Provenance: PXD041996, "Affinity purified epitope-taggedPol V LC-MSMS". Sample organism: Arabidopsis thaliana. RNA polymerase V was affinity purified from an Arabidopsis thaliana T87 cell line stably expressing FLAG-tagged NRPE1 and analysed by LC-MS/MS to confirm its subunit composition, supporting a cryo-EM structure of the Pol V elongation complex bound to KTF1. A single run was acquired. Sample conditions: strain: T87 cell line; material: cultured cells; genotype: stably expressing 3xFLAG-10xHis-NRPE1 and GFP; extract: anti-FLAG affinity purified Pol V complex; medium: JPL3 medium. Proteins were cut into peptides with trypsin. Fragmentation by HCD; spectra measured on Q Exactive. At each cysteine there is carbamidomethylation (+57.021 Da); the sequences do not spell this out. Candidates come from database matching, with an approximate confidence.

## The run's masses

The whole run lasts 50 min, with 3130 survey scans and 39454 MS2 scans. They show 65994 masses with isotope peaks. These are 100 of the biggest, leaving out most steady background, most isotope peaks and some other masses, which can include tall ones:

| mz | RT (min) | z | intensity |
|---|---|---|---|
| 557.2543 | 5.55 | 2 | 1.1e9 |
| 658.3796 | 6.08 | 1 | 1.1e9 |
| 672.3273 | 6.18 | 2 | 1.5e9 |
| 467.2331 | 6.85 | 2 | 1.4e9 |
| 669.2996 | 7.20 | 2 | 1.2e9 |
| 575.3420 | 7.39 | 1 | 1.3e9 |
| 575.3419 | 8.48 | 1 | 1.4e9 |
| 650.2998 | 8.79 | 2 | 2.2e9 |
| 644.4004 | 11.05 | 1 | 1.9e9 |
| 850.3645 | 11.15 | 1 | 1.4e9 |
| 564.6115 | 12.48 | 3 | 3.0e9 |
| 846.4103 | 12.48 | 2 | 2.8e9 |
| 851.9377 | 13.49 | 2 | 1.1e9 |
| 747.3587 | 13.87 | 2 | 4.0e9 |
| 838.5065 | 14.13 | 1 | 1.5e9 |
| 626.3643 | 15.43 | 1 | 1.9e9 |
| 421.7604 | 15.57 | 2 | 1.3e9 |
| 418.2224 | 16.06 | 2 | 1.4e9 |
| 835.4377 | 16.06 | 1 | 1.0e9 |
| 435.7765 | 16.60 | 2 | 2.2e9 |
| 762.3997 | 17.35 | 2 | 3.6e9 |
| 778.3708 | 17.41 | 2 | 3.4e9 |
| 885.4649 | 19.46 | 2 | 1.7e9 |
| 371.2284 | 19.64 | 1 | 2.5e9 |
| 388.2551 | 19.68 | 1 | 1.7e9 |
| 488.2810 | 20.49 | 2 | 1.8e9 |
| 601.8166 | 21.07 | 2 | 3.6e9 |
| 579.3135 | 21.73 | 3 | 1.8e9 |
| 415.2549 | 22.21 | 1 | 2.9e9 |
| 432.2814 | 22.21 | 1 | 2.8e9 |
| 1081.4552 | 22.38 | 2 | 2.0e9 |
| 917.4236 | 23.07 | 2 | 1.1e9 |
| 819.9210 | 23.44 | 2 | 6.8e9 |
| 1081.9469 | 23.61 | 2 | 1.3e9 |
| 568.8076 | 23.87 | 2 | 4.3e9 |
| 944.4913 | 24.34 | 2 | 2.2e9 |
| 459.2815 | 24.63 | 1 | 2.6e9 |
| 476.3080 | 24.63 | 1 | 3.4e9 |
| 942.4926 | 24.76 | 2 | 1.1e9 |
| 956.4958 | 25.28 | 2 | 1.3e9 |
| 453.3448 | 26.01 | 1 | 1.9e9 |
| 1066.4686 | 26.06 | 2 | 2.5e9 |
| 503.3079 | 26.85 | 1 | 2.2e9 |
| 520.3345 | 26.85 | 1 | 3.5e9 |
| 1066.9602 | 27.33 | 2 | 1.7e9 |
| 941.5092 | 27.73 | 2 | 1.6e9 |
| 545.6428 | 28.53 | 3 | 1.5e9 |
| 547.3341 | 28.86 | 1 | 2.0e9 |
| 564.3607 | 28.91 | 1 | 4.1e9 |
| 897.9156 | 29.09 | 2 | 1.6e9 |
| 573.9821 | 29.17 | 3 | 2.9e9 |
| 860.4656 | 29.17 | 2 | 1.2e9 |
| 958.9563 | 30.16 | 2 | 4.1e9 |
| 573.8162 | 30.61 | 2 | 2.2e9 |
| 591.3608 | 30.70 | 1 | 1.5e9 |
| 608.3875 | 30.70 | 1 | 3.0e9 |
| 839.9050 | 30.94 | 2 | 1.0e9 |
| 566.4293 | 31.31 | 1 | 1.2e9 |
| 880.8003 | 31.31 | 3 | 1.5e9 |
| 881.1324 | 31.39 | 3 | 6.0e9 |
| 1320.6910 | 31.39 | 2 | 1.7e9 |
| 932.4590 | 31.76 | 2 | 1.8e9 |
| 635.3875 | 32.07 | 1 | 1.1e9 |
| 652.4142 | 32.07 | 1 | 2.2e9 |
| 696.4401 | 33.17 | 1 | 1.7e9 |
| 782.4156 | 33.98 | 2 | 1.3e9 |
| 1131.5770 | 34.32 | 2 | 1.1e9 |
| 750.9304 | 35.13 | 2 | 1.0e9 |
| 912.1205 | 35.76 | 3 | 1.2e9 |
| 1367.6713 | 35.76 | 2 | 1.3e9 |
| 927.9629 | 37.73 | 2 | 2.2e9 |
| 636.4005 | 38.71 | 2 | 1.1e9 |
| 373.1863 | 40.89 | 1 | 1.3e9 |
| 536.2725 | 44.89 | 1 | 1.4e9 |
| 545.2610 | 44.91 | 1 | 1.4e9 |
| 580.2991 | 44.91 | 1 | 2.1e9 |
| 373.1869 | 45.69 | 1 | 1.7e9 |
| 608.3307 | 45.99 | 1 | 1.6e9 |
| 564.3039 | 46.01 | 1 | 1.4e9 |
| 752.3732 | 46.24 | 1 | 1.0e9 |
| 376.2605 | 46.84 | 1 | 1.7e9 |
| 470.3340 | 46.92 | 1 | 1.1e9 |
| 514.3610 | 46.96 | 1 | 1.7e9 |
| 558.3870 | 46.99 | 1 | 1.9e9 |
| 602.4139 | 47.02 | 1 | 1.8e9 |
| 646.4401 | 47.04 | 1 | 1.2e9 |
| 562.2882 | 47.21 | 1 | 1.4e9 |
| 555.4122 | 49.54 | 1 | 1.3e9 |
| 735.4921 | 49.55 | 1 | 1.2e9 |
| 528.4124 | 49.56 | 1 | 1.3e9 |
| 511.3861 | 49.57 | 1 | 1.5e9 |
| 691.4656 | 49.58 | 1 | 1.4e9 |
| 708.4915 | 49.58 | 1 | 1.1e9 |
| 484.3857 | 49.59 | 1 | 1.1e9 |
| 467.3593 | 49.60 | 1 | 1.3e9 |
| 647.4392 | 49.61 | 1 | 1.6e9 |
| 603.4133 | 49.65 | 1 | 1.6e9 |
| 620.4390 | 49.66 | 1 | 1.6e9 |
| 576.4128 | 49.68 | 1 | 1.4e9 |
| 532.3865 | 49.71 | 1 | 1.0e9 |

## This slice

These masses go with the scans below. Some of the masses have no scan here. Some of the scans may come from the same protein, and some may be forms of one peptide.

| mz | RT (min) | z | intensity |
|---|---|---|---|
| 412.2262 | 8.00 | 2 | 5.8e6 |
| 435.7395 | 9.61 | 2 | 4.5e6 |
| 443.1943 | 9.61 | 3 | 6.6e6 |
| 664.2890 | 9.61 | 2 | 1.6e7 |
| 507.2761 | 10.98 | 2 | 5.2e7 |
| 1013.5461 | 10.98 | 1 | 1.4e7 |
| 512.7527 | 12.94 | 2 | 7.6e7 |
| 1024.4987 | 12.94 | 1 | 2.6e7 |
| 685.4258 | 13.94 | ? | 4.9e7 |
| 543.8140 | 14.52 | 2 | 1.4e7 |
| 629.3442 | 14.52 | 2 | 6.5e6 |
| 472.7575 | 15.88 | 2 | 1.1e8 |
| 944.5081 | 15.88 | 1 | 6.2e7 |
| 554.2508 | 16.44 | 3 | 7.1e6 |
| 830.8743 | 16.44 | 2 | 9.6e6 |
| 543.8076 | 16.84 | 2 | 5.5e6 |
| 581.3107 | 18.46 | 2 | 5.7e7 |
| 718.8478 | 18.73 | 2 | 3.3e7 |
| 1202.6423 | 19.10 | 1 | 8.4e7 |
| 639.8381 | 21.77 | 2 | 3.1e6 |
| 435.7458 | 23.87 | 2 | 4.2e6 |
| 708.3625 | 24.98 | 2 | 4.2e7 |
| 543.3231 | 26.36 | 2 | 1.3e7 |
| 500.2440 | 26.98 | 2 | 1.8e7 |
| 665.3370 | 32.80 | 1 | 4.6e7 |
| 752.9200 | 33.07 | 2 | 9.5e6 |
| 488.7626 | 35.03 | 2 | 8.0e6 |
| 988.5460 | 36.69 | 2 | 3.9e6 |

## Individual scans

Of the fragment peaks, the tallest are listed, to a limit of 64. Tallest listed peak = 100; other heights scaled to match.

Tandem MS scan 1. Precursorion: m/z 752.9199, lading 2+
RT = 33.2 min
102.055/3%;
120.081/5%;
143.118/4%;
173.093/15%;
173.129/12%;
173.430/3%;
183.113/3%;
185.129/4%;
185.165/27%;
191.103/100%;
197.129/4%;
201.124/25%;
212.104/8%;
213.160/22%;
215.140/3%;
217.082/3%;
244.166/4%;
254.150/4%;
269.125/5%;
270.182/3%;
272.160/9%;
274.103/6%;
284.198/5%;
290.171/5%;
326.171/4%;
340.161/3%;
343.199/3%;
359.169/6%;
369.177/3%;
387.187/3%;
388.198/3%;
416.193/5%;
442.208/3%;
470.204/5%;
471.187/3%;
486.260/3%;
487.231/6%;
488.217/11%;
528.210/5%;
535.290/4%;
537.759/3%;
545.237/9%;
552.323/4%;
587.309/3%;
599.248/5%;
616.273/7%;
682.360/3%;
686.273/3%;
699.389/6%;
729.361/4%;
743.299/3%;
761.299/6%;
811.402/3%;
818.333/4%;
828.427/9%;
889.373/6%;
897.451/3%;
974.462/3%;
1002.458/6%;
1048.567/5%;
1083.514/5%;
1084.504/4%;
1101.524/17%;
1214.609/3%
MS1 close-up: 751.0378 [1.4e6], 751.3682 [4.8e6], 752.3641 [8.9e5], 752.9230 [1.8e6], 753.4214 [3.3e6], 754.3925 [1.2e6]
Labelled peaks:
y2 +PK 244.17
y10 1048.57
b2 +IT 215.14
b2-18 197.13
b3-18 326.17
Imm-E 102.06
Imm-F 120.08
What it could be:
1. ITEISGVIVSFDPK 35%
Source protein: Glutamine synthetase cytosolic isozyme 1-3 (GLN1-3, Q9LVI8), if the peptide is right

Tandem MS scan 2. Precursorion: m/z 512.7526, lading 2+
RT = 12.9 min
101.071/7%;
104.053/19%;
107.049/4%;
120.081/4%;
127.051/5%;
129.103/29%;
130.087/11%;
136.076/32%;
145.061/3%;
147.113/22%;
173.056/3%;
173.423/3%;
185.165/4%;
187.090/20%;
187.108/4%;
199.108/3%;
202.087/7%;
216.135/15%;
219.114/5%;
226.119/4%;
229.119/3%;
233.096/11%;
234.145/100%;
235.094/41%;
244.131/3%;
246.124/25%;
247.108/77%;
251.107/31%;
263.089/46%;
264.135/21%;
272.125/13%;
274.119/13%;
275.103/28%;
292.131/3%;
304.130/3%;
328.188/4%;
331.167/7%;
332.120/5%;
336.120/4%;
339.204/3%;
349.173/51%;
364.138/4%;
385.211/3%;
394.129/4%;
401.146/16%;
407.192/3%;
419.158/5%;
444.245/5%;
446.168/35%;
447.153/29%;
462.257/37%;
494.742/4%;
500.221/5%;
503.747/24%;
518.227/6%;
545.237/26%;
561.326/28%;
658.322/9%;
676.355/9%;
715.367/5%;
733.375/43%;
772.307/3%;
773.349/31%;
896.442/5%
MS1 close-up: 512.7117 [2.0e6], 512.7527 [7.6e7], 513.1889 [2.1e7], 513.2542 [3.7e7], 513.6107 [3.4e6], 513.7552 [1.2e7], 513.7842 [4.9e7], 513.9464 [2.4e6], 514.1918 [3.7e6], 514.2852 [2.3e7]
Labelled peaks:
y1 +K 147.11
y2 +S 234.15
y3 +D 349.17
y4 +I 462.26
y5 +V 561.33
y6 +D 676.36
y7 +G 733.38
y8 +Y 896.44
b2 +QY 292.13
y1-18 129.10
y1-17 130.09
y2-18 216.14
y4-18 444.25
y7-18 715.37
b2-18 274.12
b2-17 275.10
b4-18 446.17
b4-17 447.15
b5-18 545.24
b6-18 658.32
b7-18 773.35
a1 101.07
a2 264.14
precursor-18^2 503.75
internal GD-28 145.06
internal GD 173.06
internal ID 229.12
internal GDV 272.13
internal DVI 328.19
internal YGD 336.12
internal GDVI 385.21
Imm-Y 136.08
What it could be:
1. QYGDVIDSK 99%
Source protein: Glycine-rich RNA-binding protein 7 (RBG7, Q03250)

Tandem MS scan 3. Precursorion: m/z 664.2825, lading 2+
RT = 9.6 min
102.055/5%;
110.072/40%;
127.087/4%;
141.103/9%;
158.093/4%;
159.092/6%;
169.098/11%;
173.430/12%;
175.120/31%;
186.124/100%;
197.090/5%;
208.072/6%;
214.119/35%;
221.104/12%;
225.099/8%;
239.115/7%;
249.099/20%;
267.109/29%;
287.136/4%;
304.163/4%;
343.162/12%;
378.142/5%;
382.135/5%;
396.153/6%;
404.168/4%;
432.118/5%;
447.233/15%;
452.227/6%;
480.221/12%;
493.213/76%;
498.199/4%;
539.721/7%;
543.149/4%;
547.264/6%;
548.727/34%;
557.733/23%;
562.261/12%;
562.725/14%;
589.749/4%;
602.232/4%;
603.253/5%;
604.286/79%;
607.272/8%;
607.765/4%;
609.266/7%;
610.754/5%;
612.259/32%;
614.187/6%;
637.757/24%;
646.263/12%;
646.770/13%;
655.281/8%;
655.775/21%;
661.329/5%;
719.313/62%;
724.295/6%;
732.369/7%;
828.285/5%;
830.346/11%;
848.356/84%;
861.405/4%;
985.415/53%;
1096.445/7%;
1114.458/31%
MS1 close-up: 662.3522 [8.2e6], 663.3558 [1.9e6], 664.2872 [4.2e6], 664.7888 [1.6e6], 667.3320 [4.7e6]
Labelled peaks:
y1 +R 175.12
y2 +E 304.16
y4 +GW 547.26
y5 +G 604.29
y6 +D 719.31
y7 +E 848.36
y8 +H 985.42
y8^2 493.21
y9 +E 1114.46
y9^2 557.73
y10^2 +V 607.27
b2 +NV 214.12
b3 +E 343.16
b4 +H 480.22
b5 +E 609.27
b6 +D 724.30
y1-17 158.09
y2-17 287.14
y7-18 830.35
y9-18 1096.45
y9-18^2 548.73
b2-17 197.09
a2 186.12
a4 452.23
precursor-18^2 655.28
precursor-17^2 655.78
internal EH-28 239.12
internal EH-18 249.10
internal EH 267.11
internal EHE-18 378.14
internal HED 382.14
internal EHE 396.15
Imm-E 102.06
Imm-H 110.07
Imm-W 159.09
What it could be:
1. NVEHEDGGWER 90%
Source protein: T4O12.22 (Q9LQR7)

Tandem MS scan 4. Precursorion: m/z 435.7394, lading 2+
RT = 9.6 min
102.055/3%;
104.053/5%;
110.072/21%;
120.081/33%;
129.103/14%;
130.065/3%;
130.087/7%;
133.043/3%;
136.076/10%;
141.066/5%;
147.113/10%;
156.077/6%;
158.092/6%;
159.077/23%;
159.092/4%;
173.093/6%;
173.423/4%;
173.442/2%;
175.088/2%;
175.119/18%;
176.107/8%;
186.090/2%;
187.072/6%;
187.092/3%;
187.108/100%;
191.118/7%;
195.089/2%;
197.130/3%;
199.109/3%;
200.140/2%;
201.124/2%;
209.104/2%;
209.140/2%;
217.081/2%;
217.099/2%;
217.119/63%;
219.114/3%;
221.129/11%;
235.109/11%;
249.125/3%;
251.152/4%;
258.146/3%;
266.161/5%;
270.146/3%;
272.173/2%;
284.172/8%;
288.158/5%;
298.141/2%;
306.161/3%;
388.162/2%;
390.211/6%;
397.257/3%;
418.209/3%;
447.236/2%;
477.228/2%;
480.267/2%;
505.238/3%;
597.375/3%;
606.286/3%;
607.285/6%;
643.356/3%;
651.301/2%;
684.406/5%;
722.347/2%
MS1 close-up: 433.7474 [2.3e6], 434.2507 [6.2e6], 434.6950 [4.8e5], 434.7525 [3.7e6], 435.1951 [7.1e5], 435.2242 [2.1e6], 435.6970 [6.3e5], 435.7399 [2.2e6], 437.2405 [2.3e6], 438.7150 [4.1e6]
Labelled peaks:
y1 +K 147.11
y2 +H 284.17
y3 +I 397.26
y5 +SI 597.38
y6 +S 684.41
b2 +DA 187.07
y1-18 129.10
y1-17 130.09
y2-18 266.16
a2 159.08
Imm-H 110.07
What it could be:
1. DASSIIHK 98%
Source protein: Uncharacterized protein AT4g22290 (At4g22290, O49634)

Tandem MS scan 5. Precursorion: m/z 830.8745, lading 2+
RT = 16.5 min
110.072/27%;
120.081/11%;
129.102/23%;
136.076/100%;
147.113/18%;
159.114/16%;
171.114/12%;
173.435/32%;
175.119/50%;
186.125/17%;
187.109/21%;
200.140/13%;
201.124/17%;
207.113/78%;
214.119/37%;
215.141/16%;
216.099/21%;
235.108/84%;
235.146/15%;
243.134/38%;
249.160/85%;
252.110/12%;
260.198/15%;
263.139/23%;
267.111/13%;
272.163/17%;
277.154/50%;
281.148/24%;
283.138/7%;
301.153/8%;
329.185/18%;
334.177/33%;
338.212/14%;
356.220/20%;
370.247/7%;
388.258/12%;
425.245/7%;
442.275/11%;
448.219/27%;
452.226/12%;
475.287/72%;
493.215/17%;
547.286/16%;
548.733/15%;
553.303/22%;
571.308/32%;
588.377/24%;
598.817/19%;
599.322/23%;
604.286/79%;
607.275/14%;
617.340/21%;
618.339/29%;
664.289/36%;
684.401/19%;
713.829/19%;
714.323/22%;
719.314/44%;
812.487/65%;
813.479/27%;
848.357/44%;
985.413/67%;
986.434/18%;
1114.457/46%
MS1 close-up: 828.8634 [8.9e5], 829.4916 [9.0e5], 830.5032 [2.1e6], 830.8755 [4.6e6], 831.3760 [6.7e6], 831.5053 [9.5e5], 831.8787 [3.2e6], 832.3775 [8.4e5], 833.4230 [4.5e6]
Against scan 3, this peptide measures about 333.18 Da heavier. Shared peaks include scan 3's y1, y5, y6, y7, y8, y8^2 and y9.
Labelled peaks:
y1 +R 175.12
y5 604.29
y6 +D 719.31
y7 +E 848.36
y8 +H 985.41
y8^2 493.22
y9 +E 1114.46
y11^2 +NV 664.29
y12^2 +V 713.83
b2 +AY 235.11
b3 +V 334.18
b4 +N 448.22
b5 +V 547.29
a2 207.11
internal VN-28 186.13
internal VN 214.12
internal YV-28 235.15
internal YV 263.14
internal EH 267.11
Imm-H 110.07
Imm-Y 136.08
What it could be:
1. AYVNVEHEDGGWER 99%
Source protein: T4O12.22 (Q9LQR7)

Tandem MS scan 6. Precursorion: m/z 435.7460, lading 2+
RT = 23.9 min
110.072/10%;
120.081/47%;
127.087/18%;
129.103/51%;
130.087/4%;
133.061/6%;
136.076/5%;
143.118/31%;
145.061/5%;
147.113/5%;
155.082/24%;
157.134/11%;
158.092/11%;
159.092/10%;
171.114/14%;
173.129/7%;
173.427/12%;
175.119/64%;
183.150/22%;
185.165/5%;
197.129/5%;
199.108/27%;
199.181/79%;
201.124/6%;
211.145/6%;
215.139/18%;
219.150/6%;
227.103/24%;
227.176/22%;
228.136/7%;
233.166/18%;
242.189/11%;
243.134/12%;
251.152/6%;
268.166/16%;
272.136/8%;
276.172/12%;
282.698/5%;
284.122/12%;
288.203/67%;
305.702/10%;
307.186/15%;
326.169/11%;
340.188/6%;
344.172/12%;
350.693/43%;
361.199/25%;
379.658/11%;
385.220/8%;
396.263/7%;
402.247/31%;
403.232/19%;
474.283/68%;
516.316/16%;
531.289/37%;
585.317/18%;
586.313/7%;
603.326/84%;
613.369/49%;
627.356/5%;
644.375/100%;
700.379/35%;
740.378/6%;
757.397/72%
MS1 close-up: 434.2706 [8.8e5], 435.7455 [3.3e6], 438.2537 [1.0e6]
Labelled peaks:
y1 +R 175.12
y2 +W 361.20
y3 +L 474.28
y4 +E 603.33
y5 +P 700.38
y5^2 350.69
y6 +G 757.40
b2 +LG 171.11
b3 +P 268.17
y1-17 158.09
y2-17 344.17
y4-18 585.32
y6-17 740.38
a2 143.12
internal PEL 340.19
Imm-W 159.09
What it could be:
1. LGPELWR 99%
Source protein: Pre-mRNA-splicing factor SPF27 homolog (MOS4, Q949S9)

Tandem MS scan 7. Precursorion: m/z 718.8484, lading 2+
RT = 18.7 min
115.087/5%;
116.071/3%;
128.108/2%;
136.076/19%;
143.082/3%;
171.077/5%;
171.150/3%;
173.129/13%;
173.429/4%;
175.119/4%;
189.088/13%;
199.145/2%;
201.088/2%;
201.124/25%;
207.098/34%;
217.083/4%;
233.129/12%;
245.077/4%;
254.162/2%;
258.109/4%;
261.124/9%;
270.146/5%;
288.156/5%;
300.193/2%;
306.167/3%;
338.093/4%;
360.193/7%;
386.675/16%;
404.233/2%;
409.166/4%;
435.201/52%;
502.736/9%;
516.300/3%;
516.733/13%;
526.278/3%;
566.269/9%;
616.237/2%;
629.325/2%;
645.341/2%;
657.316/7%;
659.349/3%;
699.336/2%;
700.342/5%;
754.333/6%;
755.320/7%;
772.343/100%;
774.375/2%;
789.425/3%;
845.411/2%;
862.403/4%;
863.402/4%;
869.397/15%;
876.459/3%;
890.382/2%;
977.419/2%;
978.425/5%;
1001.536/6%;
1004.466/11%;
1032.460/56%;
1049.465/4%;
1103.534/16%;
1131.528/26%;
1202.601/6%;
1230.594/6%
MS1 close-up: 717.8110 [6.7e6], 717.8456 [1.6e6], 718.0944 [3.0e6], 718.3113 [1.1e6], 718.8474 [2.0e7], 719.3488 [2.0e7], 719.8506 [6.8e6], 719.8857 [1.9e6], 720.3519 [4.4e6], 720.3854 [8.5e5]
Labelled peaks:
y2 +TS 207.10
y3 +V 306.17
b2 +RP 254.16
b5 +ASN 526.28
b6 +M 657.32
b7 +D 772.34
b7^2 386.68
b8 +P 869.40
b8^2 435.20
b9 +Y 1032.46
b9^2 516.73
b10 +V 1131.53
b10^2 566.27
b11 +V 1230.59
y2-18 189.09
y3-18 288.16
b7-18 754.33
b7-17 755.32
a6 629.33
a9 1004.47
a10 1103.53
a11 1202.60
internal VV-28 171.15
internal VT-28 173.13
internal VV 199.15
internal VT 201.12
internal PY-28 233.13
internal PY 261.12
internal VVT 300.19
internal PYV 360.19
internal PASNMD 616.24
Imm-Y 136.08
What it could be:
1. RPASNMDPYVVTS 99%
Source protein: Glutamine synthetase cytosolic isozyme 1-3 (GLN1-3, Q9LVI8) (or a close relative)

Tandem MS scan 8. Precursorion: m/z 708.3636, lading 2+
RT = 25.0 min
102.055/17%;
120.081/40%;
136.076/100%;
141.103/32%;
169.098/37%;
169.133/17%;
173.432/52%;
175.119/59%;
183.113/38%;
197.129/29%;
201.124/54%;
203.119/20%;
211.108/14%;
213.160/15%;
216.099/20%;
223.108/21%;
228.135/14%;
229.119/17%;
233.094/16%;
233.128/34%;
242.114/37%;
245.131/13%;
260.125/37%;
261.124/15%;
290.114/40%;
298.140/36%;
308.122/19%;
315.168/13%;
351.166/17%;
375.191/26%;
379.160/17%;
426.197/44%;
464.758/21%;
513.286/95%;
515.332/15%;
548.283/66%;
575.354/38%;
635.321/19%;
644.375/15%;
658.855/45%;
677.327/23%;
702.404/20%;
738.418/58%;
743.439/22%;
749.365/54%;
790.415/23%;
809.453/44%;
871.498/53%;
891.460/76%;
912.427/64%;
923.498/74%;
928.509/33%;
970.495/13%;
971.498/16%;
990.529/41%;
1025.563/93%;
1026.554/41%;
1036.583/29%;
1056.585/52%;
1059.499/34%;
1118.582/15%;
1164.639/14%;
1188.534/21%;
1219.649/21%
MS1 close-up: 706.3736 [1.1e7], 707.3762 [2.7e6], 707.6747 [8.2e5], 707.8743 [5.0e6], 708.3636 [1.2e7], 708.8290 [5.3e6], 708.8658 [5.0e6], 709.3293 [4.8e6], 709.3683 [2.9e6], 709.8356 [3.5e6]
Labelled peaks:
y1 +R 175.12
y4 +PFE 548.28
y5 +E 677.33
y6 +L 790.42
y7 +T 891.46
y8 +V 990.53
y9 +Q 1118.58
b2 +PA 169.10
b3 +E 298.14
b4 +Q 426.20
a2 141.10
Imm-E 102.06
Imm-F 120.08
What it could be:
1. PAEQVTLEPFER 90%
Likely also present: VPYGQGAVELVAGR, 2+, precursor 708.39. Ions: b2 197.13, y5 515.33, y6 644.38, y7 743.44, y9 871.50, y11 1056.59, y12 1219.65

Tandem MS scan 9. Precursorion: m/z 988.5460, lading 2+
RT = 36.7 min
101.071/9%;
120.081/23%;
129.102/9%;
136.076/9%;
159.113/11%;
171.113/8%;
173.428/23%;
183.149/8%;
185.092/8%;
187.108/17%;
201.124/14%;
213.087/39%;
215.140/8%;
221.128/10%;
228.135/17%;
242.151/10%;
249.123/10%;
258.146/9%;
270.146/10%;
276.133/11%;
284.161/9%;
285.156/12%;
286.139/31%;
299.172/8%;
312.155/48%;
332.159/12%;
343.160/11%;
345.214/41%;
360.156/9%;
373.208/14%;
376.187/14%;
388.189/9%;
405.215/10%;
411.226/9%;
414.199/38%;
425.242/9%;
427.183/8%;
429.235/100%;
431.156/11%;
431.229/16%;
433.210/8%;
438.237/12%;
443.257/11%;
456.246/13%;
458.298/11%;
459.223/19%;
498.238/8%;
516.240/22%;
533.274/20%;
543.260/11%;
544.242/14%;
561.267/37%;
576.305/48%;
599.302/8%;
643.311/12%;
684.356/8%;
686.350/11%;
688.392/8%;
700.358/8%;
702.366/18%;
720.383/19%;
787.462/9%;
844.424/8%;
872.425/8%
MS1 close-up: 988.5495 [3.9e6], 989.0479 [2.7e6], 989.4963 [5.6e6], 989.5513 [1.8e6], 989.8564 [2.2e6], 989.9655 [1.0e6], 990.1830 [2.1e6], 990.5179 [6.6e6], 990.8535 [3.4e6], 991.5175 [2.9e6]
Labelled peaks:
y3 +PTK 345.21
y4 +I 458.30
y7 +VTE 787.46
b2 +SV 187.11
b7 688.39
y1-18 129.10
b4-18 343.16
b5-18 456.25
a2 159.11
What it could be:
1. SVSSLLTTTEAVVTEIPTK 60%
Source protein: Chaperonin CPN60-like 1, mitochondrial (At2g33210, Q8L7B5), if the peptide is right

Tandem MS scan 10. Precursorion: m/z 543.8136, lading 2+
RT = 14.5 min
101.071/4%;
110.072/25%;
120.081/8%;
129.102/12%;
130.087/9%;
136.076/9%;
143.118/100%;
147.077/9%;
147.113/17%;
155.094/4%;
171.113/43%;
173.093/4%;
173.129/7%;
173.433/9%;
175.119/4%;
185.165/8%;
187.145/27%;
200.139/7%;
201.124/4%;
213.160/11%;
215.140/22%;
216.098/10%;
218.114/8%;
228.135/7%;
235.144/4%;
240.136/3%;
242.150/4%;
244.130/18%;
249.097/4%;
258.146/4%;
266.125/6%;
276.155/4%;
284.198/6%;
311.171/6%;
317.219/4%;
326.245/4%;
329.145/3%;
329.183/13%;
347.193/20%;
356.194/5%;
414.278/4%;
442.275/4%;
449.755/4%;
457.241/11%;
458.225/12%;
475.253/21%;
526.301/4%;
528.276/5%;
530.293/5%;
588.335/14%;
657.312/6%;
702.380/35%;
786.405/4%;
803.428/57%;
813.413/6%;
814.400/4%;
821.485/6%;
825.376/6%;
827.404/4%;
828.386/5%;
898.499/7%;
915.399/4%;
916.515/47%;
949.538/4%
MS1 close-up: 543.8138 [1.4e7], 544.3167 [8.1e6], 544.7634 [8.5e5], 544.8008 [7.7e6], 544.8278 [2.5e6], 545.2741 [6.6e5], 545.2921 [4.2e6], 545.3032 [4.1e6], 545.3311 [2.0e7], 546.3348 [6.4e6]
Labelled peaks:
y1 +K 147.11
y2 +E 276.16
y3 +A 347.19
y4 +Q 475.25
y5 +I 588.34
y6 +N 702.38
y7 +T 803.43
y8 +L 916.52
b2 +AV 171.11
b3 +L 284.20
y1-18 129.10
y1-17 130.09
y2-18 258.15
y3-18 329.18
y4-18 457.24
y4-17 458.23
y7-17 786.41
y8-18 898.50
y8-18^2 449.76
a2 143.12
internal VL-28 185.17
internal LT-28 187.15
internal NI-28 200.14
internal VL 213.16
internal LT 215.14
internal TN 216.10
internal NI 228.14
internal IQ 242.15
internal QAE 329.15
internal NIQ 356.19
Imm-Q 101.07
What it could be:
1. AVLTNIQAEK 99%
Source protein: Adenylate kinase 4 (ADK1, O82514)

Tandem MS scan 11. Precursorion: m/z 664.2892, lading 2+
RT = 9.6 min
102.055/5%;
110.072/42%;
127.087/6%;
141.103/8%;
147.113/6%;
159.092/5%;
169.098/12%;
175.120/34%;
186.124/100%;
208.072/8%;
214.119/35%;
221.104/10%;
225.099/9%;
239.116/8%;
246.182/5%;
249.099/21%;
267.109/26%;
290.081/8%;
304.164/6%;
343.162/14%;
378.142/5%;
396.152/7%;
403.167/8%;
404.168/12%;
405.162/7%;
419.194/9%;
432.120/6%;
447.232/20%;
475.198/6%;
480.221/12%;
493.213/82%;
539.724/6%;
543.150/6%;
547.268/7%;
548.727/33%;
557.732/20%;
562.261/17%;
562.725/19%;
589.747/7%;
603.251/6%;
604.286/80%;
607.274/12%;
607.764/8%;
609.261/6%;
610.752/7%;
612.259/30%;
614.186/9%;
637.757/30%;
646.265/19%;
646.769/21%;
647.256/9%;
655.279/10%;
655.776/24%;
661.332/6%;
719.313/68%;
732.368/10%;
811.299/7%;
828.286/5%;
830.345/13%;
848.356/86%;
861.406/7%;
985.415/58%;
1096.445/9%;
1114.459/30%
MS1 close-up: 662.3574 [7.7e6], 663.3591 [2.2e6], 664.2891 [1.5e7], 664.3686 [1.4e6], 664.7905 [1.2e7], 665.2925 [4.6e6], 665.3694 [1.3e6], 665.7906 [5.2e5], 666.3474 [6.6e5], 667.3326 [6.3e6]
The same precursor as scan 3 and at about the same time. Shared peaks include scan 3's y4, y5, y6, y7, y8, y8^2, y9 and y9^2.
Labelled peaks:
y1 +R 175.12
y2 +E 304.16
y4 +GW 547.27
y5 +G 604.29
y6 +D 719.31
y7 +E 848.36
y8 +H 985.42
y8^2 493.21
y9 +E 1114.46
y9^2 557.73
b2 +NV 214.12
b3 +E 343.16
b4 +H 480.22
b5 +E 609.26
y7-18 830.35
y9-18 1096.45
y9-18^2 548.73
a2 186.12
precursor-18^2 655.28
precursor-17^2 655.78
internal EH-28 239.12
internal EH-18 249.10
internal EH 267.11
internal EHE-18 378.14
internal EHE 396.15
Imm-E 102.06
Imm-H 110.07
Imm-W 159.09
What it could be:
1. NVEHEDGGWER 99%
Source protein: T4O12.22 (Q9LQR7)

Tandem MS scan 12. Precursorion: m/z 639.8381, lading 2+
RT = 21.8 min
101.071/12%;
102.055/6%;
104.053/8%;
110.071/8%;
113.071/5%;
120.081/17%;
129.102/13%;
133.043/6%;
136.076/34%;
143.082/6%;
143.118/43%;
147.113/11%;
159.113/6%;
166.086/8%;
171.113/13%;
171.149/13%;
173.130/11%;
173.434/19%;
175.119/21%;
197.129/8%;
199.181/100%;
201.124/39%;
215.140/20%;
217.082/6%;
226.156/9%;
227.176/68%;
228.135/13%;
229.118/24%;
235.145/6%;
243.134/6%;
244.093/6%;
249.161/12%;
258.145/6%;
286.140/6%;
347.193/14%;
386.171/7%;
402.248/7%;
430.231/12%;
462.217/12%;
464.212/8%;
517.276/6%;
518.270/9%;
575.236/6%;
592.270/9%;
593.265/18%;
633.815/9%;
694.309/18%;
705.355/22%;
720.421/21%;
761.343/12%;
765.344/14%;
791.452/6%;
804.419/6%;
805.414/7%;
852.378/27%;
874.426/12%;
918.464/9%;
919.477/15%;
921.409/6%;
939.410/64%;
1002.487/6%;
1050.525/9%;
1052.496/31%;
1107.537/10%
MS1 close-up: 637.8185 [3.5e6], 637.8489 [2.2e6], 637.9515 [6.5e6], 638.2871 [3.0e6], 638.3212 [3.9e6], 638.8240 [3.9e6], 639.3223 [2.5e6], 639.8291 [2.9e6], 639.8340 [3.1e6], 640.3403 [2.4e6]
Labelled peaks:
y1 +K 147.11
y3 +AE 347.19
y4 +D 462.22
y5 +M 593.27
y6 +T 694.31
y7 +A 765.34
y8 +S 852.38
y9 +S 939.41
y10 +I 1052.50
b2 +LL 227.18
y1-18 129.10
y2-18 258.15
y9-18 921.41
a2 199.18
Imm-E 102.06
Imm-M 104.05
What it could be:
1. LLISSATMDAEK 99%
Source protein: Probable pre-mRNA-splicing factor ATP-dependent RNA helicase DEAH6 (MEE29, F4IJV4) (or a close relative)

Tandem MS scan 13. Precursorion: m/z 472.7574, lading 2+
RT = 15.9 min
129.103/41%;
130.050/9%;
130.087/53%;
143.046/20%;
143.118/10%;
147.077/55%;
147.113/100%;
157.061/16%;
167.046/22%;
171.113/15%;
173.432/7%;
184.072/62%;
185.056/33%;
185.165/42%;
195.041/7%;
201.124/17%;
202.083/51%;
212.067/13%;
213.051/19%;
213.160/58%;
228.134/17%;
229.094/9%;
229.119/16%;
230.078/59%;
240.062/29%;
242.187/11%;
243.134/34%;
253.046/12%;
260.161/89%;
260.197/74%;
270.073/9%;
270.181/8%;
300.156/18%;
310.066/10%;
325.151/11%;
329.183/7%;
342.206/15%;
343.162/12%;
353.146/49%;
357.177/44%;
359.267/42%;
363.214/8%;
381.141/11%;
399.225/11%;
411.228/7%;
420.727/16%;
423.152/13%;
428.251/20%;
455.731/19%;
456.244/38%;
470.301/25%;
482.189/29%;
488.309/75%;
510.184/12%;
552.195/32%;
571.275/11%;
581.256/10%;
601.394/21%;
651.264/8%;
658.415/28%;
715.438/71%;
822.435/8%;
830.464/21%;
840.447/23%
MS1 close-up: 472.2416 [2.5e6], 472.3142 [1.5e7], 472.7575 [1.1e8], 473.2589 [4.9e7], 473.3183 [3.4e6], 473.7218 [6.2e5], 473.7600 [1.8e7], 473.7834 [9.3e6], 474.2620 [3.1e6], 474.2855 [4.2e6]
Labelled peaks:
y1 +K 147.11
y2 +I 260.20
y3 +V 359.27
y4 +E 488.31
y5 +L 601.39
y6 +G 658.42
y7 +G 715.44
y8 +D 830.46
b2 +ND 230.08
y1-18 129.10
y1-17 130.09
y2-18 242.19
y4-18 470.30
b2-18 212.07
b2-17 213.05
b3-17 270.07
a2 202.08
internal GGL 228.13
internal GLE 300.16
internal LEV 342.21
internal DGGL 343.16
internal GGLE 357.18
internal GLEV 399.23
What it could be:
1. NDGGLEVIK 99%
Source protein: Glutamine synthetase cytosolic isozyme 1-3 (GLN1-3, Q9LVI8)

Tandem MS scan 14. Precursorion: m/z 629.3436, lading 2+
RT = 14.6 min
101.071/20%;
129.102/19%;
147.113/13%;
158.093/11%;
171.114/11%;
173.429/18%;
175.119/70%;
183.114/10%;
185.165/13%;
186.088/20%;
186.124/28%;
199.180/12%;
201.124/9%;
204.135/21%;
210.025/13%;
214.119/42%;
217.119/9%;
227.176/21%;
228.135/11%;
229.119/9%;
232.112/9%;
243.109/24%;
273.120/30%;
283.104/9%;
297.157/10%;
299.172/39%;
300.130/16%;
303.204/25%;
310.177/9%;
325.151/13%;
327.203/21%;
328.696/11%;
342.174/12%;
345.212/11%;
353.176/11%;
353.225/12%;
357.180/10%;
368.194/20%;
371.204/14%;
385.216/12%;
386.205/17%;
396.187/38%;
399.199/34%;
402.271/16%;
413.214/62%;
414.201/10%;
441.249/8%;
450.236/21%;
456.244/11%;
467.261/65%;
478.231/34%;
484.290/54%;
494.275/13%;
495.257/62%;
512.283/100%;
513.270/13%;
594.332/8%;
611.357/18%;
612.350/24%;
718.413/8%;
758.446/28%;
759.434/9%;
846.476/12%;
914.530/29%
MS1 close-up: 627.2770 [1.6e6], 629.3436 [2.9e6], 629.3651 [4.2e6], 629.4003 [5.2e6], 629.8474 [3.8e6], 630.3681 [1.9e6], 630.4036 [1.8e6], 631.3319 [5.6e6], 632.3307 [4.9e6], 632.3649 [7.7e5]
Labelled peaks:
y1 +K 147.11
y2 +G 204.14
y3 +V 303.20
y4 +V 402.27
y8 758.45
y10 +GV 914.53
b3 +ASN 273.12
y1-18 129.10
y2-18 186.12
What it could be:
1. ASNAGVEGAVVVGK 85%
Source protein: Chaperonin CPN60-like 1, mitochondrial (At2g33210, Q8L7B5)

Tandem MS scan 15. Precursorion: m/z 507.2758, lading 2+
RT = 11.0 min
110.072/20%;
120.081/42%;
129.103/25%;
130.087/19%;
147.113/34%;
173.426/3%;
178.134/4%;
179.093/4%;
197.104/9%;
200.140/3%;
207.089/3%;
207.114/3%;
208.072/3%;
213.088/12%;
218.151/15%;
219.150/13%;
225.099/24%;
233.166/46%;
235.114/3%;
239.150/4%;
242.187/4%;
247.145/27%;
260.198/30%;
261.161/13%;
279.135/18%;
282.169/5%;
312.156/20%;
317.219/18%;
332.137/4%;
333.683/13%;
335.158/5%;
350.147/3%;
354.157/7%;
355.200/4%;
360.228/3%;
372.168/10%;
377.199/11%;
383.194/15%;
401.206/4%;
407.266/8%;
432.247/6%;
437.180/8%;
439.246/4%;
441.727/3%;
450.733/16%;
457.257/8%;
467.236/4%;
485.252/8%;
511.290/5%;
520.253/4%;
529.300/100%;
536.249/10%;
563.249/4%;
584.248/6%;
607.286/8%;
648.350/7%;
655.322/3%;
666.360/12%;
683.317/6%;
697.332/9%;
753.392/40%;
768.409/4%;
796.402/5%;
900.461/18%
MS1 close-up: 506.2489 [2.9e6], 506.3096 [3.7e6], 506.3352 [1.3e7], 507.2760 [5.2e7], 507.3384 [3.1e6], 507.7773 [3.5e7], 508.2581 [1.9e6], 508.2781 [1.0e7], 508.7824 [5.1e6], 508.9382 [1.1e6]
Labelled peaks:
y1 +K 147.11
y2 +A 218.15
y3 +V 317.22
y4 +D 432.25
y5 +P 529.30
y6 +H 666.36
y6^2 333.68
y7 +S 753.39
y7^2 377.20
y8 +F 900.46
y8^2 450.73
b2 +IF 261.16
b4 +SH 485.25
b6 +PD 697.33
b7 +V 796.40
y1-18 129.10
y1-17 130.09
y2-18 200.14
y5-18 511.29
y6-18 648.35
y8-18^2 441.73
a2 233.17
a4 457.26
a7 768.41
internal SH-28 197.10
internal SH-18 207.09
internal PD 213.09
internal SH 225.10
internal PDV 312.16
internal HPD 350.15
internal FSH-18 354.16
internal FSH 372.17
internal PDVA 383.19
internal SHPD 437.18
Imm-H 110.07
Imm-F 120.08
What it could be:
1. IFSHPDVAK 99%
Source protein: Glutamine synthetase cytosolic isozyme 1-3 (GLN1-3, Q9LVI8)

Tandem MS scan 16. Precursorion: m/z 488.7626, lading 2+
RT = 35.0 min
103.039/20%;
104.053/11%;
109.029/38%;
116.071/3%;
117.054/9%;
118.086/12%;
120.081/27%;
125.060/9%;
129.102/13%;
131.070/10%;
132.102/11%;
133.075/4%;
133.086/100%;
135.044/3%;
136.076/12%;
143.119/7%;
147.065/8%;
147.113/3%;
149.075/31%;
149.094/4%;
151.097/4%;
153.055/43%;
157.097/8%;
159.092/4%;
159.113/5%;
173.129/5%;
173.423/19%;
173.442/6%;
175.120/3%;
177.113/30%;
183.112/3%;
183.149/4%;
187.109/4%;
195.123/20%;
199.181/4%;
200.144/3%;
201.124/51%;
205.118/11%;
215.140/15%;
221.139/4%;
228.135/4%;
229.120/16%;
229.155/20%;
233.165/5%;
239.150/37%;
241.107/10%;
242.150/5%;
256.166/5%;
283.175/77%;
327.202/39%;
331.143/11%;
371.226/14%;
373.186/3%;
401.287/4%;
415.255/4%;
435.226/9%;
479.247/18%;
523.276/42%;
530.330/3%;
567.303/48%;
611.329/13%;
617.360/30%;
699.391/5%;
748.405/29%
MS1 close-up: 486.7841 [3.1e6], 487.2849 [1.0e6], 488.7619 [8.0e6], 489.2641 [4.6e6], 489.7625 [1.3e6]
Labelled peaks:
y1 +R 175.12
y3 +LL 401.29
y4 +E 530.33
y5 +S 617.36
y6 +M 748.41
b2 +DL 229.12
a2 201.12
Imm-M 104.05
What it could be:
1. DLMSELLR 70%
Source protein: Adenylate kinase 4 (ADK1, O82514) (or a close relative), if the peptide is right

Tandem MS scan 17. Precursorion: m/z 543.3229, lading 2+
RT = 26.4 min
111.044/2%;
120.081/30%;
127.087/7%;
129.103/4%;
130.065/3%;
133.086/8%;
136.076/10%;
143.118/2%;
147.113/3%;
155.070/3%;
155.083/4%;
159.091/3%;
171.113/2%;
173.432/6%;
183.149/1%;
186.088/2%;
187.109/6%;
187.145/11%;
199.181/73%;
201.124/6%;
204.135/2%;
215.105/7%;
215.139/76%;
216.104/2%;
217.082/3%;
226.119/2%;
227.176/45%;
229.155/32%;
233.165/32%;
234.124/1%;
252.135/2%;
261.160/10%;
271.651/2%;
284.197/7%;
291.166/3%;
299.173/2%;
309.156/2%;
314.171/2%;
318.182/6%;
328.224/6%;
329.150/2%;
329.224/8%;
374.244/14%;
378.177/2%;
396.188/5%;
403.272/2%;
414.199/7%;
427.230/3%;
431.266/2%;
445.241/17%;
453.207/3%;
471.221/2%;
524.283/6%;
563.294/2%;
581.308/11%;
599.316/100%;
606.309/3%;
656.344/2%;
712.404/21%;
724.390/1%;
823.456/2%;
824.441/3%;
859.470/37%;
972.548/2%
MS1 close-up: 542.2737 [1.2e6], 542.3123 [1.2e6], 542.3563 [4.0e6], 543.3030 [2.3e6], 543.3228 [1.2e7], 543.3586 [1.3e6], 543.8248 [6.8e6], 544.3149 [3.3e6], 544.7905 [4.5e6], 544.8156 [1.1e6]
Labelled peaks:
y1 +K 147.11
y2 +G 204.14
y3 +S 291.17
y5 +PG 445.24
y6^2 +P 271.65
y7 +G 599.32
y8 +I 712.40
y9 +F 859.47
y10 +I 972.55
b2 +LI 227.18
b3 +F 374.24
y1-18 129.10
y2-17 187.11
y5-18 427.23
y6-18 524.28
y7-18 581.31
a2 199.18
internal GP-28 127.09
internal IG-28 143.12
internal GP 155.08
internal IG 171.11
internal IF-28 233.17
internal GPP 252.14
internal IF 261.16
internal GPPG 309.16
internal FIG 318.18
internal PPGSG 396.19
internal IFIG 431.27
Imm-F 120.08
What it could be:
1. LIFIGPPGSGK 99%
Source protein: Adenylate kinase 4 (ADK1, O82514)

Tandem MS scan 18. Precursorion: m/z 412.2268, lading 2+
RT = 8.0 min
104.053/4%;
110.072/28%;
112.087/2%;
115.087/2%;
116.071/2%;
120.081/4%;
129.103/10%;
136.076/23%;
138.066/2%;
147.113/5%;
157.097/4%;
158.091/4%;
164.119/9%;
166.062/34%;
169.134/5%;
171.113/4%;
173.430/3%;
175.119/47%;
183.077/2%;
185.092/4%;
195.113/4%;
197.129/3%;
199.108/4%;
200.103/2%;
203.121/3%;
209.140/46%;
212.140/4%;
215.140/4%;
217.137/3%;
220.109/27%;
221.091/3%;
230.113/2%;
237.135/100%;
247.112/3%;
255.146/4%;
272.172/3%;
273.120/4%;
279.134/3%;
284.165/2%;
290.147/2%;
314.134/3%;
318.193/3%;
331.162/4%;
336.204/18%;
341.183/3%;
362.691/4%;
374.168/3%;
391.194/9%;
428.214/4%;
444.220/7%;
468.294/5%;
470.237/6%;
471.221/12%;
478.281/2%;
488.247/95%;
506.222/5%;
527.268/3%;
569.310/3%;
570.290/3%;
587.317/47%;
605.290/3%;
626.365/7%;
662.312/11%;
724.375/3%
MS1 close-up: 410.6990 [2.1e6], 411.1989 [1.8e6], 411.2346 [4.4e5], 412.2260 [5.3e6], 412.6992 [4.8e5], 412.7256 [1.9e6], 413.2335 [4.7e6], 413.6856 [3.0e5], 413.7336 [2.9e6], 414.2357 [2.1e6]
Labelled peaks:
y1 +R 175.12
y2 +D 290.15
y3 +T 391.19
y4 +P 488.25
y5 +V 587.32
y6 +H 724.38
y6^2 362.69
b2 +VH 237.14
b3 +V 336.20
y1-17 158.09
y2-17 273.12
y3-17 374.17
y4-18 470.24
y4-17 471.22
y5-18 569.31
y5-17 570.29
b3-18 318.19
a2 209.14
internal VP-28 169.13
internal PT-28 171.11
internal VP 197.13
internal PT 199.11
internal PTD 314.13
Imm-H 110.07
Imm-R-17 112.09
What it could be:
1. VHVPTDR 99%
Source protein: Nucleolin 2 (NUCL2, Q1PEP5)

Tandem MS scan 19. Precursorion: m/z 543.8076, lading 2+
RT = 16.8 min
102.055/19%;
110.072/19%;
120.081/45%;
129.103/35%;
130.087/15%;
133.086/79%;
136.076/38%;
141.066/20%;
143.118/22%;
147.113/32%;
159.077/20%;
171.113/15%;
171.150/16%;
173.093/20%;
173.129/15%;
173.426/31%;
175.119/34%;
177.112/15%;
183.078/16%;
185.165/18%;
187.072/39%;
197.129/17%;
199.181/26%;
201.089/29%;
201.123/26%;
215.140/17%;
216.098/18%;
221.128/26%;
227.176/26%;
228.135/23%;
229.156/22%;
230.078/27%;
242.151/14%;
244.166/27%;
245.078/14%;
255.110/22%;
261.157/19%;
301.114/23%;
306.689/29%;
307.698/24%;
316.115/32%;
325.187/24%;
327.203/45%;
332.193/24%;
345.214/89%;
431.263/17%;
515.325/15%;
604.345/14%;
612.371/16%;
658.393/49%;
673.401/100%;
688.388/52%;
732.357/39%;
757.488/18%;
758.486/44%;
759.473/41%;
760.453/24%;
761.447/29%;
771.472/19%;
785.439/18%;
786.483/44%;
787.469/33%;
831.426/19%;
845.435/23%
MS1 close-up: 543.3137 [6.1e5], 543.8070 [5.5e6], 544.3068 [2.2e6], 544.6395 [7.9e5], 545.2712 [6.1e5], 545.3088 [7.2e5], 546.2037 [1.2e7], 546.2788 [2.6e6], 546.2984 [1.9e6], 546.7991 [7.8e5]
Labelled peaks:
y1 +K 147.11
y3 +PT 345.21
y6 +TEI 688.39
b2 +EA 201.09
y1-18 129.10
y1-17 130.09
y3-18 327.20
b2-18 183.08
a1 102.06
a2 173.09
What it could be:
1. EAVVTEIPTK 99%
Source protein: Chaperonin CPN60-like 1, mitochondrial (At2g33210, Q8L7B5)

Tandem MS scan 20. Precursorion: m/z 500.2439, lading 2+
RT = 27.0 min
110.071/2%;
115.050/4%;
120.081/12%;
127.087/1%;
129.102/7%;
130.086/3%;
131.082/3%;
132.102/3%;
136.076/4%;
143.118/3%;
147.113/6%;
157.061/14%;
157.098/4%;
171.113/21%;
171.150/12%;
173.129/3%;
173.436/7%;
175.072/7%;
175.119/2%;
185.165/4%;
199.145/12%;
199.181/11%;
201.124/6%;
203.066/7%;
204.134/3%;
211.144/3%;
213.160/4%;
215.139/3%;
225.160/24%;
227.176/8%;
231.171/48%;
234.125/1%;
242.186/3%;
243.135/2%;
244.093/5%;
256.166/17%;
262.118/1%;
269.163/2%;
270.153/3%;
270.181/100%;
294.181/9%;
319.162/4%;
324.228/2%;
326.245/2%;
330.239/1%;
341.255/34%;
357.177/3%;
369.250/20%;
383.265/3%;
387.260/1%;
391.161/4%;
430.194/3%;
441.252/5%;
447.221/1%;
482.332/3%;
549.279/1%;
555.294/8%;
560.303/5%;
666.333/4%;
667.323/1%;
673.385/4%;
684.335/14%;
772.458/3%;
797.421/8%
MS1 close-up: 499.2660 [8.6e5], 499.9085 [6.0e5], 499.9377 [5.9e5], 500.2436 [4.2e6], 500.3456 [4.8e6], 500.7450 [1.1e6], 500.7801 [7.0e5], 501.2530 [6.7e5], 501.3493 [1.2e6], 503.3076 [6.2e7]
Labelled peaks:
y1 +K 147.11
y2 +F 294.18
y3 +F 441.25
y4 +N 555.29
y5 +E 684.34
y6 +I 797.42
b2 +SD 203.07
y1-18 129.10
y1-17 130.09
a2 175.07
Imm-F 120.08
What it could be:
1. SDIENFFK 99%
Source protein: Nucleolin 2 (NUCL2, Q1PEP5)

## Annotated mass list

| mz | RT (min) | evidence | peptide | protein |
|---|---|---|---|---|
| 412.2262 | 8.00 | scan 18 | VHVPTDR | NUCL2 |
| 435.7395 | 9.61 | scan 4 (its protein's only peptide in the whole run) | DASSIIHK | Uncharacterized protein AT4g22290 (O49634) (rests on one peptide) |
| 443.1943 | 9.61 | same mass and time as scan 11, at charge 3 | NVEHEDGGWER | T4O12.22 (Q9LQR7) |
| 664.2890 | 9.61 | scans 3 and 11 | NVEHEDGGWER | T4O12.22 (Q9LQR7) |
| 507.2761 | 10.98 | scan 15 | IFSHPDVAK | GLN1-3 |
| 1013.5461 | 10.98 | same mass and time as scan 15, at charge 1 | IFSHPDVAK | GLN1-3 |
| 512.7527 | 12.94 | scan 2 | QYGDVIDSK | RBG7 |
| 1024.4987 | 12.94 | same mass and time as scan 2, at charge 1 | QYGDVIDSK | RBG7 |
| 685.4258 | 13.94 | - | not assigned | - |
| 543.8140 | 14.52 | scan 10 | AVLTNIQAEK | ADK1 |
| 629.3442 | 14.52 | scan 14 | ASNAGVEGAVVVGK | At2g33210 |
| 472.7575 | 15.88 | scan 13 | NDGGLEVIK | GLN1-3 |
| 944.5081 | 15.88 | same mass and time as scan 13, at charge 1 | NDGGLEVIK | GLN1-3 |
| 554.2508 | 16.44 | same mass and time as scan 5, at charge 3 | AYVNVEHEDGGWER | T4O12.22 (Q9LQR7) |
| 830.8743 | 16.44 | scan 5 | AYVNVEHEDGGWER | T4O12.22 (Q9LQR7) |
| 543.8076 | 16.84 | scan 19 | EAVVTEIPTK | At2g33210 |
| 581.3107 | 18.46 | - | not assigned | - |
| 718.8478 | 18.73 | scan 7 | RPASNMDPYVVTS | GLN1-3 (or a close relative) |
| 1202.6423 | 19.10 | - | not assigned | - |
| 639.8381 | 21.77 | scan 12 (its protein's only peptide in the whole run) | LLISSATMDAEK | MEE29 (or a close relative) (rests on one peptide) |
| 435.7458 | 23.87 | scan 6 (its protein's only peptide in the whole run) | LGPELWR | MOS4 (rests on one peptide) |
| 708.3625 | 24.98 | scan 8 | PAEQVTLEPFER | - |
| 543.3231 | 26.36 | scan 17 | LIFIGPPGSGK | ADK1 |
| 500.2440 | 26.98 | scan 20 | SDIENFFK | NUCL2 |
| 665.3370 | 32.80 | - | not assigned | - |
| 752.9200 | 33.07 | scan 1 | ITEISGVIVSFDPK (only a guess) | GLN1-3, if the peptide is right |
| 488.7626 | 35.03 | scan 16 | DLMSELLR (uncertain) | ADK1 (or a close relative), if the peptide is right |
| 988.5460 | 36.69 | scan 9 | SVSSLLTTTEAVVTEIPTK (uncertain) | At2g33210, if the peptide is right |

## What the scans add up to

- Scans 3, 5 and 11: 2 peptides of T4O12.22 (Q9LQR7). These scans cover residues 190-203 of its 369 residues.
- Scans 7, 13 and 15: 3 peptides of Glutamine synthetase cytosolic isozyme 1-3 (GLN1-3, Q9LVI8). These scans cover residues 113-121, 259-267 and 333-345 of its 354 residues. 1 of the peptides could also come from a close relative. Scan 1 may belong here too.
- Scans 10 and 17: 2 peptides of Adenylate kinase 4 (ADK1, O82514). These scans cover residues 36-46 and 223-232 of its 246 residues. Scan 16 may belong here too.
- Scans 14 and 19: 2 peptides of Chaperonin CPN60-like 1, mitochondrial (At2g33210, Q8L7B5). These scans cover residues 486-499 and 550-559 of its 585 residues. Scan 9 may belong here too.
- Scans 18 and 20: 2 peptides of Nucleolin 2 (NUCL2, Q1PEP5). These scans cover residues 398-405 and 512-518 of its 636 residues.